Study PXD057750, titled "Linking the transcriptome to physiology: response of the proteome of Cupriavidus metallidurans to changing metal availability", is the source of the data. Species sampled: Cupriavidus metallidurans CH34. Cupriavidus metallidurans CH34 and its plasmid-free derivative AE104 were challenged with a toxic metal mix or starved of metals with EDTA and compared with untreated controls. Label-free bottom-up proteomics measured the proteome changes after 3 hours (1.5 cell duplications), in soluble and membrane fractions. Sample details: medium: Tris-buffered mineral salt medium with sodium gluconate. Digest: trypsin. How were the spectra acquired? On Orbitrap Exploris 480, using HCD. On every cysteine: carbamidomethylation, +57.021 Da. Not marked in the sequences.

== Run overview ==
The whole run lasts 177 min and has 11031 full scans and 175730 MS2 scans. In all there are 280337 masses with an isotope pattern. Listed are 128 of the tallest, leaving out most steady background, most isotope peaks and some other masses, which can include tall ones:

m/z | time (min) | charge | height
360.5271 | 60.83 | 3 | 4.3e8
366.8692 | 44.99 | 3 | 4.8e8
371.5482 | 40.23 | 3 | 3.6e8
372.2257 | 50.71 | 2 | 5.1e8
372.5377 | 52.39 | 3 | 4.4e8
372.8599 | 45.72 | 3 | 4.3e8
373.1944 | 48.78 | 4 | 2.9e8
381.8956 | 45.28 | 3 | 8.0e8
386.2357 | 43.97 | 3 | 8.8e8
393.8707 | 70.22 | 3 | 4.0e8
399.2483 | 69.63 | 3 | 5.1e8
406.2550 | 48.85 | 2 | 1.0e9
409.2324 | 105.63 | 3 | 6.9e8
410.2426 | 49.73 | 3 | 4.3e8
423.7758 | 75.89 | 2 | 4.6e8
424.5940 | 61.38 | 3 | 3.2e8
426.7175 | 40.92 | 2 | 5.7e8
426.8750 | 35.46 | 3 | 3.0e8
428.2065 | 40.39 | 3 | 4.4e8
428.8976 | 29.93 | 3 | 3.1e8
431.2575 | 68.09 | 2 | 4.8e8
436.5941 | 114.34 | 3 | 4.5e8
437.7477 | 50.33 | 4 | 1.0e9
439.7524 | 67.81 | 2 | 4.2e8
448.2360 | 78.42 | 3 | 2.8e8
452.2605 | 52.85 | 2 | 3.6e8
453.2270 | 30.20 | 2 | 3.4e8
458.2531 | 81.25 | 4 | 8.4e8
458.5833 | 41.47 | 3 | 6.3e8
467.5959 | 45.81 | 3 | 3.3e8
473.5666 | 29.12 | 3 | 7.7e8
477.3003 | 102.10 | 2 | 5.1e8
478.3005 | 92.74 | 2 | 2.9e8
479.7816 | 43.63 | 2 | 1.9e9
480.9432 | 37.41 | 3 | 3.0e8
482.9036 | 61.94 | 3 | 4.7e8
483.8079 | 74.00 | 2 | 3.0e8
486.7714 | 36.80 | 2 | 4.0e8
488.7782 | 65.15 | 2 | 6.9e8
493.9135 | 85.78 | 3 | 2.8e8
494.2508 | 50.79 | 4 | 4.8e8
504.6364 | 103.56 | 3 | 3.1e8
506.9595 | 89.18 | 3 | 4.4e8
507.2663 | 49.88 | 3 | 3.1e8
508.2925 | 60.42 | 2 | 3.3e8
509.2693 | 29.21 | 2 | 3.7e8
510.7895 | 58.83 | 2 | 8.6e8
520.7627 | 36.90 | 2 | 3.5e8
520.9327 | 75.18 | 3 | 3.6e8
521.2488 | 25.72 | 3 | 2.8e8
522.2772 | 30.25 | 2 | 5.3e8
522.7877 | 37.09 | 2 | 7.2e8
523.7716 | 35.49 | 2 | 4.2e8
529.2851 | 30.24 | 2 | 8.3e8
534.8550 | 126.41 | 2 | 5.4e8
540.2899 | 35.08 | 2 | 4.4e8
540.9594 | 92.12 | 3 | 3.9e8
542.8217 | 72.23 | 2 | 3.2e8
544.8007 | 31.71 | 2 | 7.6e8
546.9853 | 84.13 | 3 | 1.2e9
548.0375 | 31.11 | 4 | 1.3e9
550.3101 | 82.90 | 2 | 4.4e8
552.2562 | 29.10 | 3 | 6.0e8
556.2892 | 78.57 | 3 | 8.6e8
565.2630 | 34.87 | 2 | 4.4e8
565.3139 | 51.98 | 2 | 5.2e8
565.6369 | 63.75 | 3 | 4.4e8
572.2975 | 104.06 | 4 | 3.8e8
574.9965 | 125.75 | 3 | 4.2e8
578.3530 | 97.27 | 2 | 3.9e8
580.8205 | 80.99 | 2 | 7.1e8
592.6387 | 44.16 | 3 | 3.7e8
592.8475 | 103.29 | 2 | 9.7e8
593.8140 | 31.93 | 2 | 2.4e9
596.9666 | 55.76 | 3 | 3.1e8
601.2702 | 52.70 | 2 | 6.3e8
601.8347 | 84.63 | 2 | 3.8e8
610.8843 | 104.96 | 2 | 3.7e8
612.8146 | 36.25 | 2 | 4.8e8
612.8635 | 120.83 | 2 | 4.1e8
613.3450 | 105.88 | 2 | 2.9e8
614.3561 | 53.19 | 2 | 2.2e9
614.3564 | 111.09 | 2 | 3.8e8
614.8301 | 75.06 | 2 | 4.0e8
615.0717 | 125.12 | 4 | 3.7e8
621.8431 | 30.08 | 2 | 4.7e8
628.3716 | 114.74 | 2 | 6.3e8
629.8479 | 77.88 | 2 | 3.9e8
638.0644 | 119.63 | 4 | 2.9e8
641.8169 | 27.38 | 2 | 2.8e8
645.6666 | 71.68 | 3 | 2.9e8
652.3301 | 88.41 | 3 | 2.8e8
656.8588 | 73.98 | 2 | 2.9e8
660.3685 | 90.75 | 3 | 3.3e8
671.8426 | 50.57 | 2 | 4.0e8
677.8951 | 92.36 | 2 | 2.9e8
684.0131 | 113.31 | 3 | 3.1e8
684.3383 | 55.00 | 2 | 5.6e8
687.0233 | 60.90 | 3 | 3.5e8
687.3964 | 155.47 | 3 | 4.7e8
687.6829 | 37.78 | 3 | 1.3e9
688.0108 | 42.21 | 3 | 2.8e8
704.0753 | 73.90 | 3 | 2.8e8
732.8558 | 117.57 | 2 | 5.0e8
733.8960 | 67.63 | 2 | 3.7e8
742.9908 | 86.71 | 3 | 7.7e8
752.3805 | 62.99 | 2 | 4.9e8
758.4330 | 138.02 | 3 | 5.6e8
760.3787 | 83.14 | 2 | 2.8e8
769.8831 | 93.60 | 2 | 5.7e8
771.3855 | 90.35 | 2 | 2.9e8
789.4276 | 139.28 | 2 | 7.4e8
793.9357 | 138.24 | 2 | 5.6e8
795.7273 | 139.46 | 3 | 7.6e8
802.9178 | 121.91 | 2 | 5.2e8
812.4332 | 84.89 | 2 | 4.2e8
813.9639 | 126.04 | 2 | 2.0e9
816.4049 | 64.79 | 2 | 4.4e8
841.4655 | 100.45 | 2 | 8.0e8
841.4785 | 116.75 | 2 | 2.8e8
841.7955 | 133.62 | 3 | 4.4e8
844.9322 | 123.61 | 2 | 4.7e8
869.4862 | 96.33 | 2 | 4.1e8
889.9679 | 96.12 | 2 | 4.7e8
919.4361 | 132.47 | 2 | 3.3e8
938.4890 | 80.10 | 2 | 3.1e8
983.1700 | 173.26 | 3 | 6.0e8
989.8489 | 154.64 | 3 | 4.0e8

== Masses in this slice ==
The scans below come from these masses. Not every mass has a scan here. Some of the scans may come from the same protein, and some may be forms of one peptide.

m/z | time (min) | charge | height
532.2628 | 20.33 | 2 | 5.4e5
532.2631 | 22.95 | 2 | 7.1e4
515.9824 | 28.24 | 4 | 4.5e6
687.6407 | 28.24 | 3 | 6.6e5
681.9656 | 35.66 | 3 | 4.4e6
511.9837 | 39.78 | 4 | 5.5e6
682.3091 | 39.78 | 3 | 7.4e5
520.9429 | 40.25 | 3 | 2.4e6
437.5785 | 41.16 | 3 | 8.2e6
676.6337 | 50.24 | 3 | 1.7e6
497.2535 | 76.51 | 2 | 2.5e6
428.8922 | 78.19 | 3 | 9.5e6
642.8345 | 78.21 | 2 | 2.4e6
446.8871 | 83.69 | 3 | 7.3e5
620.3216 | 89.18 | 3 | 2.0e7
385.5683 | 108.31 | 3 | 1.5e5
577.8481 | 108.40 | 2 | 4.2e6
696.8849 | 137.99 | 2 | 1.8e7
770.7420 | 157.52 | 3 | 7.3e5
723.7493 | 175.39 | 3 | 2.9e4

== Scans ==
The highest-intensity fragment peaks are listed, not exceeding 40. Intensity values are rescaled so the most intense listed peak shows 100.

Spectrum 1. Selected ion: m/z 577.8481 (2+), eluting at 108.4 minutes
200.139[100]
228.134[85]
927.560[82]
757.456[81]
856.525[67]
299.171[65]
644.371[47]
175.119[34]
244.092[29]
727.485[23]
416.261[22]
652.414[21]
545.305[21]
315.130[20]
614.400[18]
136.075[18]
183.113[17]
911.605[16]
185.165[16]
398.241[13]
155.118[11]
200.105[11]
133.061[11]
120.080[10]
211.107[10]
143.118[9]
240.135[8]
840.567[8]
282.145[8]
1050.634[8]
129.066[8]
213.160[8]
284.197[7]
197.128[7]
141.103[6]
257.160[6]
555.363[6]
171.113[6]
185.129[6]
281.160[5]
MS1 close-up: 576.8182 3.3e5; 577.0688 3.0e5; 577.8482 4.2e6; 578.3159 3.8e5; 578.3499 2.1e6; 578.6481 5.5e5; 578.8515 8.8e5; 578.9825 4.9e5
Leading candidate: NLAVLVEAAVR (99%)
Marked peaks: a2 (200.14); b2 (228.13); y9 (927.56); y7 (757.46); y8 (856.53); b3 (299.17); y6 (644.37); y1 (175.12); y4 (416.26); y5 (545.31); internal-VL-CO (185.17); b4 (398.24); b2-NH3 (211.11); internal-AV-CO (143.12); b3-NH3 (282.15); internal-VL (213.16); internal-LAV (284.20); y2-NH3 (257.16); internal-AV (171.11); internal-LA (185.13); b3-H2O (281.16)

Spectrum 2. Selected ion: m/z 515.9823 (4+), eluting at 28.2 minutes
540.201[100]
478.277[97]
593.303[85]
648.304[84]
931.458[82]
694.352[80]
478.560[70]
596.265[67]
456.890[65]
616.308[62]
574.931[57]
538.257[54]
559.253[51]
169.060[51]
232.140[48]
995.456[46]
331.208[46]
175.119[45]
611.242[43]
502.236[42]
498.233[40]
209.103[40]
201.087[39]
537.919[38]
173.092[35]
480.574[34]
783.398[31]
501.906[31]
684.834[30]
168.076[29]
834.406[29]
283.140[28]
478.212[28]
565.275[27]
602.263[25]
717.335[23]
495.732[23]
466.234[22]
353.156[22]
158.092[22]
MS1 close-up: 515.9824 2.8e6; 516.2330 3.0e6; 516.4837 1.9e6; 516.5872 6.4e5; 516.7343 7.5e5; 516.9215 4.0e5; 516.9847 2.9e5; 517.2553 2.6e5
Leading candidate: QGAEGDAHGDKPGM[Oxidation]TDFVGR (99%)
Marked peaks: b6-H2O (540.20); y4 (478.28); y5 (593.30); y12^2 (648.30); y9-CH4SO (931.46); y6 (694.35); y12-CH4SO^2 (616.31); y16^3 (559.25); b2-NH3 (169.06); y2 (232.14); y9 (995.46); y3 (331.21); y1 (175.12); b7-H2O (611.24); y14^3+i (502.24); y9^2 (498.23); internal-AH (209.10); internal-AE (201.09); internal-AE-CO (173.09); y14^3 (501.91); b2-H2O (168.08); y8-CH4SO (834.41); y17^3 (602.26); y9-CH4SO^2 (466.23); a2 (158.09)

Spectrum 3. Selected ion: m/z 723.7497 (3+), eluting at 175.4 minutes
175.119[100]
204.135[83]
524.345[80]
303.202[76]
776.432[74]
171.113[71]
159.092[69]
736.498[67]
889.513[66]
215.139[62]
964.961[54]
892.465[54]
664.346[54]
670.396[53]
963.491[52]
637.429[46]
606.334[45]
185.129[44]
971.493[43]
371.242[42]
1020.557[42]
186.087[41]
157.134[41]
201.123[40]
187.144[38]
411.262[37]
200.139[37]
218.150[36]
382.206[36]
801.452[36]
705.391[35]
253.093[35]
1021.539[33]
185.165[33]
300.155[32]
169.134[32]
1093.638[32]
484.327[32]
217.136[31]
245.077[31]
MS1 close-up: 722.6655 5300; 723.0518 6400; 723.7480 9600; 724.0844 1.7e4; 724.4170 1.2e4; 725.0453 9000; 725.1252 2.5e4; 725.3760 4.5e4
Leading candidate: LPTIVIVIDELADLMMVVGK (90%)
Marked peaks: y2 (204.14); b5 (524.35); y3 (303.20); b7 (736.50); y8 (892.47); b6 (637.43); internal-PTIV (411.26); internal-LAD (300.16)

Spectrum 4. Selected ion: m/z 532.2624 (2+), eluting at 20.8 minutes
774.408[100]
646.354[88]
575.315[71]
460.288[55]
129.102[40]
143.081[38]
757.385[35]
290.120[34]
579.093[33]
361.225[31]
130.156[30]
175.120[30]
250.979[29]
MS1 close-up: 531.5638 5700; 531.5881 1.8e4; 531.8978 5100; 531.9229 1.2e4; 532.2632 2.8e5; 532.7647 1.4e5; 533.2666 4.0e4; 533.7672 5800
Leading candidate: AAM[Oxidation]QADVVSR (99%)
Marked peaks: y7 (774.41); y6 (646.35); y5 (575.32); y4 (460.29); b2 (143.08); y7-NH3 (757.39); b3 (290.12); y3 (361.23); y1 (175.12)

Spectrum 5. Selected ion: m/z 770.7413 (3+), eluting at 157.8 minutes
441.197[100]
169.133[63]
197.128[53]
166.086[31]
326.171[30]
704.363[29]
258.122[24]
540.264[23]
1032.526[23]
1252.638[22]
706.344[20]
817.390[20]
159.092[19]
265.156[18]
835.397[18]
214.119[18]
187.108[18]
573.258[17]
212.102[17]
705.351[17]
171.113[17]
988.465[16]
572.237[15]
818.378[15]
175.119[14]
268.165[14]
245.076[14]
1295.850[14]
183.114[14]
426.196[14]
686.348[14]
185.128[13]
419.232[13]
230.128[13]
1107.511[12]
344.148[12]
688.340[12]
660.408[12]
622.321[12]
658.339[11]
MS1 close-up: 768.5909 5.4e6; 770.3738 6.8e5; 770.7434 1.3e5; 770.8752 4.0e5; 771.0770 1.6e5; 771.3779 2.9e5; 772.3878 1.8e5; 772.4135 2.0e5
Leading candidate: not identified

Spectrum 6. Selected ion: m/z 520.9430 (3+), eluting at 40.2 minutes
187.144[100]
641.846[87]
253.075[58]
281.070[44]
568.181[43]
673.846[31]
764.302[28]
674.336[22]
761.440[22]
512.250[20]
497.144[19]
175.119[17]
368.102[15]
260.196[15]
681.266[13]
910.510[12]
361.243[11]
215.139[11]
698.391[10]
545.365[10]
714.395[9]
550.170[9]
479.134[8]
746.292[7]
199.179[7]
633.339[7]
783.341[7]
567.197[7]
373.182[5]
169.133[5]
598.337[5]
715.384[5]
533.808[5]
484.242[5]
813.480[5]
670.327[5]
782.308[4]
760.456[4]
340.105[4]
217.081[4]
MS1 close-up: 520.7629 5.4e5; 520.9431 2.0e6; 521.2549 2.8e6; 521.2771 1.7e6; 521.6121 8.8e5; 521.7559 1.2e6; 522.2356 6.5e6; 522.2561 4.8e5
Leading candidate: TLSERPNNM[Oxidation]TLLR (60%)
Marked peaks: a2 (187.14); y11-CH4SO^2 (641.85); y11^2 (673.85); y1 (175.12); y8-CH4SO (910.51); b2 (215.14); internal-SER (373.18)

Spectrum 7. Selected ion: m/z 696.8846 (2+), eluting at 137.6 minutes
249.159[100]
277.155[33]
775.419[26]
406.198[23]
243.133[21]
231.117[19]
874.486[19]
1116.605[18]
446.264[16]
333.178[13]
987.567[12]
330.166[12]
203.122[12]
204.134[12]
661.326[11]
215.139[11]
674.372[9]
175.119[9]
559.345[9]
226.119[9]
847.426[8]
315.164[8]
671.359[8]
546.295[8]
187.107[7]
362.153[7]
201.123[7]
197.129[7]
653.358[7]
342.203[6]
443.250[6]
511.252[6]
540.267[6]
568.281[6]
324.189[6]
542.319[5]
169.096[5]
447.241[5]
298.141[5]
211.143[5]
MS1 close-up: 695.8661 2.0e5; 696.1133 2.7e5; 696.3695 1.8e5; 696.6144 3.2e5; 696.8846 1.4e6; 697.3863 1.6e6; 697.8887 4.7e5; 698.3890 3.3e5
Leading candidate: YIELVTDLLEGK (99%)
Marked peaks: a2 (249.16); b2 (277.16); y7 (775.42); b3 (406.20); internal-IE (243.13); y8 (874.49); y10 (1116.61); y4 (446.26); y3 (333.18); y9 (987.57); internal-TDL (330.17); y2 (204.13); internal-IE-CO (215.14); y6 (674.37); y5 (559.35); y3-H2O (315.16); y2-NH3 (187.11); internal-VT (201.12); internal-ELV (342.20); internal-ELVT (443.25); internal-ELV-H2O (324.19); y5-NH3 (542.32)

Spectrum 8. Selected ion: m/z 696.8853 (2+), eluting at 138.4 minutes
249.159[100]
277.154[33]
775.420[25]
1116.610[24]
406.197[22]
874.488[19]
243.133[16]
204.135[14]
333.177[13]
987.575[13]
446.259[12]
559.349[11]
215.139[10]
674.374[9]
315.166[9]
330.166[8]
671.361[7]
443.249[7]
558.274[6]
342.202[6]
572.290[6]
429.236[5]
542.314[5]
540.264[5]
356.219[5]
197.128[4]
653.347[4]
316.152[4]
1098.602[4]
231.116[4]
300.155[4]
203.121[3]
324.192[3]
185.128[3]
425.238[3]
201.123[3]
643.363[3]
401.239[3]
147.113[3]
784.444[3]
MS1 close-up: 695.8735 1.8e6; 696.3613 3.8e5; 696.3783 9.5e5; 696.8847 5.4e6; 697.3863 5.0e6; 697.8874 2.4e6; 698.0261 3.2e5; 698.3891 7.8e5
The same precursor as scan 7. The peaks in common include that scan's y3, y4, y5, y6, y7, y8, y9 and y10.
Leading candidate: YIELVTDLLEGK (99%)
Marked peaks: a2 (249.16); b2 (277.15); y7 (775.42); y10 (1116.61); b3 (406.20); y8 (874.49); internal-IE (243.13); y2 (204.14); y3 (333.18); y9 (987.58); y4 (446.26); y5 (559.35); internal-IE-CO (215.14); y6 (674.37); y3-H2O (315.17); internal-TDL (330.17); internal-ELVT (443.25); internal-ELV (342.20); y4-NH3 (429.24); y5-NH3 (542.31); internal-IEL (356.22); y3-NH3 (316.15); y10-H2O (1098.60); internal-LEG (300.16); internal-ELV-H2O (324.19); internal-VT (201.12); y1 (147.11)

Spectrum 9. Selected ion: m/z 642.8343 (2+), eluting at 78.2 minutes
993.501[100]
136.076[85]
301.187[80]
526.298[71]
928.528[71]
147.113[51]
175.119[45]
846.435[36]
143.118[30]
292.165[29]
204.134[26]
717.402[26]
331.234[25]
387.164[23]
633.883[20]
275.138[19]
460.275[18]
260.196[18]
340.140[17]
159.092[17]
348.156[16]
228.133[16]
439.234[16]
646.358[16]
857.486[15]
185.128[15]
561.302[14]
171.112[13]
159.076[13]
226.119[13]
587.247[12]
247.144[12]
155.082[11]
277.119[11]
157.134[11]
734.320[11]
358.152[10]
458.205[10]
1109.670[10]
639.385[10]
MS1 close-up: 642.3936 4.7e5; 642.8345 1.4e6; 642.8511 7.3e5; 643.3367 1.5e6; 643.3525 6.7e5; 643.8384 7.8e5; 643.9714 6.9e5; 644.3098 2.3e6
Leading candidate: YKFEAWEALK (99%)
Marked peaks: y8 (993.50); immonium Y (136.08); y1 (147.11); y7 (846.44); b2 (292.17); y3 (331.23); internal-EAW (387.16); b2-NH3 (275.14); y4 (460.28); y2 (260.20); immonium W (159.09); internal-FEA (348.16); b3 (439.23); y5 (646.36); internal-AL (185.13); y9^2 (561.30); internal-FE (277.12); internal-AL-CO (157.13); internal-AWEA (458.21)
Likely interfering peptide: AGVEAAFLPGAPGK/2 at m/z 642.85, with y2 (204.13); b3 (228.13); y3 (301.19); y6 (526.30); y7 (639.39); y9 (857.49); y10 (928.53)

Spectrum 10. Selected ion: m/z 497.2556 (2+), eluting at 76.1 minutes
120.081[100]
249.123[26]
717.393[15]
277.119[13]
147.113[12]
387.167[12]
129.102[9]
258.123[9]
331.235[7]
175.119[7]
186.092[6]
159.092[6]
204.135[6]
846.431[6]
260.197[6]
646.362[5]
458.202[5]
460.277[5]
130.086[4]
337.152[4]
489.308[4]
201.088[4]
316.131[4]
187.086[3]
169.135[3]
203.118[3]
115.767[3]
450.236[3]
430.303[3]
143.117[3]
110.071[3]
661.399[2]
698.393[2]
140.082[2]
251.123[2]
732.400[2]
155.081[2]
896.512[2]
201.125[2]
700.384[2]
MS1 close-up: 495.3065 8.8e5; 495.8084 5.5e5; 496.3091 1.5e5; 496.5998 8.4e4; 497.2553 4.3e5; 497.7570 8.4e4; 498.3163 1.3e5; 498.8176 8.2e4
Compared with scan 9, this peptide measures about 291.16 Da lighter. Shared peaks include that scan's y1, y2, y3, y4, y5 and y7.
Leading candidate: FEAWEALK (99%)
Marked peaks: immonium F (120.08); a2 (249.12); y6 (717.39); b2 (277.12); y1 (147.11); internal-EAW (387.17); y1-H2O (129.10); internal-AW (258.12); y3 (331.24); immonium W (159.09); y7 (846.43); y2 (260.20); y5 (646.36); internal-AWEA (458.20); y4 (460.28); y1-NH3 (130.09); internal-EA (201.09); internal-WE (316.13)

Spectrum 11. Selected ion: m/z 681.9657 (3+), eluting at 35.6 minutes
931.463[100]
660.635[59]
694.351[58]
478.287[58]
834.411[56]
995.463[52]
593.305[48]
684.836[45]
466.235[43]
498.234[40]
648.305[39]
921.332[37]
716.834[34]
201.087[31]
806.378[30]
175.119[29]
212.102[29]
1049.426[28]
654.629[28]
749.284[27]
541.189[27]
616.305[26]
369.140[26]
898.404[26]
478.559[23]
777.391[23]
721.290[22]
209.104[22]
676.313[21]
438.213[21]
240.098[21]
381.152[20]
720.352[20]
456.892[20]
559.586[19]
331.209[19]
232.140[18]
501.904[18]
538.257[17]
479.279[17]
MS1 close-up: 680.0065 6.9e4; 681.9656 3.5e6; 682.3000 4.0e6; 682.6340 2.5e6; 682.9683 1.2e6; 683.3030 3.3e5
Relative to scan 2, this peptide measures about 17.02 Da lighter. Shared peaks include scan 2's y1, y2, y3, y5, y6, y9, y9^2 and y12^2.
Leading candidate: [Gln->pyro-Glu]-QGAEGDAHGDKPGM[Oxidation]TDFVGR (99%)
Marked peaks: y9-CH4SO (931.46); precursor-CH4SO^3 (660.64); y6 (694.35); y8-CH4SO (834.41); y9 (995.46); y5 (593.31); y13-CH4SO^2 (684.84); y9-CH4SO^2 (466.24); y9^2 (498.23); y12^2 (648.31); b10 (921.33); y13^2 (716.83); internal-AE (201.09); y1 (175.12); a3 (212.10); b11 (1049.43); b8 (749.28); b6 (541.19); y12-CH4SO^2 (616.31); b4 (369.14); y8 (898.40); y7-CH4SO (777.39); a8 (721.29); internal-AH (209.10); b3 (240.10); internal-GDAH (381.15); y3 (331.21); y2 (232.14)

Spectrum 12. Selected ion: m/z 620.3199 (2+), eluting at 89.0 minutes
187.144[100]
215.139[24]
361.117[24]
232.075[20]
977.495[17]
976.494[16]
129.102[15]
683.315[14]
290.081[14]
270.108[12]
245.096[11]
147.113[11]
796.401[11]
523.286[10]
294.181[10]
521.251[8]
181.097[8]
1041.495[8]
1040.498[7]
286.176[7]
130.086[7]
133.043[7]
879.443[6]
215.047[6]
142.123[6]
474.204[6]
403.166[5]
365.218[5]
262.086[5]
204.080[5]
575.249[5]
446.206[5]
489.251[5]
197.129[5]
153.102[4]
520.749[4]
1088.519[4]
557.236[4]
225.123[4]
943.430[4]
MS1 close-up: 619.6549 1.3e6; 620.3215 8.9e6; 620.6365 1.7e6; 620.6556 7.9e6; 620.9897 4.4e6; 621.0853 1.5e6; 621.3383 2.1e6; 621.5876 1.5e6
Leading candidate: unassigned
Some peaks fit a peptide that may have been co-isolated: TIACEIQPM[Oxidation]LCGTAFK/3 at m/z 619.30, with y1 (147.11); b2 (215.14); b3 (286.18); y2 (294.18); y3 (365.22); b4 (446.21); y5 (523.29); b5 (575.25); y6 (683.32); y7 (796.40)

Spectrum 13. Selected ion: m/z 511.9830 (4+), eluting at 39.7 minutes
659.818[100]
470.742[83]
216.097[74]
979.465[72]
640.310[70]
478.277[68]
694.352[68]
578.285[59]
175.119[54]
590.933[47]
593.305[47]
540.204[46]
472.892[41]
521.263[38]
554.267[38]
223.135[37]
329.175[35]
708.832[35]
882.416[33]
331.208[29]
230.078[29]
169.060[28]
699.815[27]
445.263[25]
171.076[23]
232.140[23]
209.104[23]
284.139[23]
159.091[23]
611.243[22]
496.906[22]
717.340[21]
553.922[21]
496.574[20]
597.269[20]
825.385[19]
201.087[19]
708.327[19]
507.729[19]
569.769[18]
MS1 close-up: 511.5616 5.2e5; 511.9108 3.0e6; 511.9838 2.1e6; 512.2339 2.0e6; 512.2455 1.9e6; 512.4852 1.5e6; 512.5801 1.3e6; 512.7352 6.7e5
Against scan 2, this peptide measures about 16.00 Da lighter. Recurring here: scan 2's y1, y2, y3, y4, y5 and y6. Moved by the same mass, divided by the ion's charge: that scan's y9 to 979.47, y12^2 to 640.31, y14^3 to 496.57, y16^3 to 553.92.
Leading candidate: QGAEGDAHGDKPGMTDFVGR (99%)
Marked peaks: y9 (979.47); y12^2 (640.31); y4 (478.28); y6 (694.35); y1 (175.12); y5 (593.31); b6-H2O (540.20); y13^3 (472.89); y13^2 (708.83); y8 (882.42); y3 (331.21); b2-NH3 (169.06); y2 (232.14); internal-AH (209.10); b7-H2O (611.24); y14^3+i (496.91); y16^3 (553.92); y14^3 (496.57); y7 (825.39); internal-AE (201.09); precursor-NH3^4 (507.73)

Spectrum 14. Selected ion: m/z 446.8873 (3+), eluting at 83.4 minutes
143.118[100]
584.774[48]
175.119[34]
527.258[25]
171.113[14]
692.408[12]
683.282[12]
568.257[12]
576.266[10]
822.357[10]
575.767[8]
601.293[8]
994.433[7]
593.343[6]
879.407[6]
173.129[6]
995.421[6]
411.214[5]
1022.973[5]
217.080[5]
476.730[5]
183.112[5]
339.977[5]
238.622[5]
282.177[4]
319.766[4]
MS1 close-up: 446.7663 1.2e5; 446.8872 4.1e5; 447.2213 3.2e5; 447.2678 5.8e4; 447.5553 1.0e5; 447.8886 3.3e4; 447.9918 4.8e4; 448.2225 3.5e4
Leading candidate: GIDTLRDFMDR (99%)
Marked peaks: a2 (143.12); y9^2 (584.77); y1 (175.12); y8^2 (527.26); b2 (171.11); y5 (683.28); y4 (568.26); y9-NH3^2 (576.27); y6-NH3 (822.36); y9-H2O^2 (575.77); internal-DT (217.08); y7^2 (476.73)

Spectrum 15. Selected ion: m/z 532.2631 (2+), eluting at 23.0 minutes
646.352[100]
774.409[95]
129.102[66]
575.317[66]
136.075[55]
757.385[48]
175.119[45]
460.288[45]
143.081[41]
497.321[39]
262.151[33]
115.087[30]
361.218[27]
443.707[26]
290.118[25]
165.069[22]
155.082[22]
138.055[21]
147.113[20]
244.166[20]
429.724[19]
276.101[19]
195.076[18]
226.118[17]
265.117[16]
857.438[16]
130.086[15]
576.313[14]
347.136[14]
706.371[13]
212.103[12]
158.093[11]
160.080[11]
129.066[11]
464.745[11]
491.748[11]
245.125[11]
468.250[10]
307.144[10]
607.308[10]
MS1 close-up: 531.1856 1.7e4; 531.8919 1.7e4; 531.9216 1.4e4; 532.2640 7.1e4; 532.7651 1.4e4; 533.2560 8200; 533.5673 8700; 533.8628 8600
Same precursor as scan 4, but 2 min later. Shared peaks include that scan's b2, b3, y1, y3, y4, y5, y6 and y7.
Leading candidate: AAM[Oxidation]QADVVSR (99%)
Marked peaks: y6 (646.35); y7 (774.41); y5 (575.32); y7-NH3 (757.39); y1 (175.12); y4 (460.29); b2 (143.08); y2 (262.15); a2 (115.09); y3 (361.22); b3 (290.12); internal-M[Oxidation]Q (276.10); b3-CH4SO (226.12); internal-AM[Oxidation]Q (347.14); y1-NH3 (158.09); y2-NH3 (245.13)

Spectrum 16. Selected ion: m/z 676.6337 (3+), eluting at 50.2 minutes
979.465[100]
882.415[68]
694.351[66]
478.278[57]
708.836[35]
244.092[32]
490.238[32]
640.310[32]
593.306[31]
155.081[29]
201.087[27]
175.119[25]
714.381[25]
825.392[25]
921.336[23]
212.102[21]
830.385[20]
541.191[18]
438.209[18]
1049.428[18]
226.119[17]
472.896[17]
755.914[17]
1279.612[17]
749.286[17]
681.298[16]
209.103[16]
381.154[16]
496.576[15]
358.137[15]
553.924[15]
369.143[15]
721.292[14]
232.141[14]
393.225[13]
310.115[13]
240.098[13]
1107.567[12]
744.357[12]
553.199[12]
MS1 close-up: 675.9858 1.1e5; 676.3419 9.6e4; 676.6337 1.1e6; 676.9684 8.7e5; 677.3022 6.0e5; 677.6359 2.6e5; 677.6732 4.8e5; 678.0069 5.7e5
Against scan 11, this peptide measures about 16.00 Da lighter. Recurring here: that scan's b6, b8, b10, b11, y1, y2, y5 and y6. Shifted by that mass, divided by the ion's charge: scan 11's y8 to 882.42, y9 to 979.47, y9^2 to 490.24, y12^2 to 640.31, y13^2 to 708.84.
Leading candidate: [Gln->pyro-Glu]-QGAEGDAHGDKPGMTDFVGR (99%)
Marked peaks: y9 (979.47); y8 (882.42); y6 (694.35); y4 (478.28); y13^2 (708.84); internal-GDA (244.09); y9^2 (490.24); y12^2 (640.31); y5 (593.31); internal-PG (155.08); internal-AE (201.09); y1 (175.12); y7 (825.39); b10 (921.34); a3 (212.10); y16^2 (830.39); b6 (541.19); internal-HGDK (438.21); b11 (1049.43); y12 (1279.61); b8 (749.29); internal-AH (209.10); internal-GDAH (381.15); b4 (369.14); a8 (721.29); y2 (232.14); internal-HGD (310.12); b3 (240.10); y10 (1107.57); y14^2 (744.36)

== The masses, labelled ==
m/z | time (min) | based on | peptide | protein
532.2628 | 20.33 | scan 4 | AAM[Oxidation]QADVVSR | hprK
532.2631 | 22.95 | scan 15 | AAM[Oxidation]QADVVSR | hprK
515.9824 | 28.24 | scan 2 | QGAEGDAHGDKPGM[Oxidation]TDFVGR | Acyl-CoA-binding protein (Q1LNJ9)
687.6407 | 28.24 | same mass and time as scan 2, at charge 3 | QGAEGDAHGDKPGM[Oxidation]TDFVGR | Acyl-CoA-binding protein (Q1LNJ9)
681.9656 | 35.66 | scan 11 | [Gln->pyro-Glu]-QGAEGDAHGDKPGM[Oxidation]TDFVGR | Acyl-CoA-binding protein (Q1LNJ9)
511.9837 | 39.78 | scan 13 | QGAEGDAHGDKPGMTDFVGR | Acyl-CoA-binding protein (Q1LNJ9)
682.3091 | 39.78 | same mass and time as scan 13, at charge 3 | QGAEGDAHGDKPGMTDFVGR | Acyl-CoA-binding protein (Q1LNJ9)
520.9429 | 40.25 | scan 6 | TLSERPNNM[Oxidation]TLLR (uncertain) | Acyl-CoA-binding protein (Q1LNJ9), if the peptide is right
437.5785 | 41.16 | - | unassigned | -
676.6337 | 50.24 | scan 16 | [Gln->pyro-Glu]-QGAEGDAHGDKPGMTDFVGR | Acyl-CoA-binding protein (Q1LNJ9)
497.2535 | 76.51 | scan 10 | FEAWEALK | Acyl-CoA-binding protein (Q1LNJ9)
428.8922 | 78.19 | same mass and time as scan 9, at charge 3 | YKFEAWEALK | Acyl-CoA-binding protein (Q1LNJ9)
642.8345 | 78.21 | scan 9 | YKFEAWEALK | Acyl-CoA-binding protein (Q1LNJ9)
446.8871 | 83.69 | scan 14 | GIDTLRDFMDR | hprK
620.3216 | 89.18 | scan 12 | unassigned | -
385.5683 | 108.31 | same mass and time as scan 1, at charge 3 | NLAVLVEAAVR | hprK
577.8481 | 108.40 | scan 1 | NLAVLVEAAVR | hprK
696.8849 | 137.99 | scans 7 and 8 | YIELVTDLLEGK | Acyl-CoA-binding protein (Q1LNJ9)
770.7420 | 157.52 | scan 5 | unassigned | -
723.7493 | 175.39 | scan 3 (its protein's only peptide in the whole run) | LPTIVIVIDELADLMMVVGK | ftsK (rests on one peptide)

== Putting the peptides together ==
- Scans 1, 4, 14 and 15: 3 peptides of HPr kinase/phosphorylase (hprK, Q1LRP1). These scans cover residues 277-287, 295-305 and 308-317 of its 323 residues.
- Scans 2, 7, 8, 9, 10, 11, 13 and 16: 4 peptides of Acyl-CoA-binding protein (Rmet_1394, Q1LNJ9). These scans cover residues 36-65 and 76-87 of its 89 residues. Scan 6 may belong here too.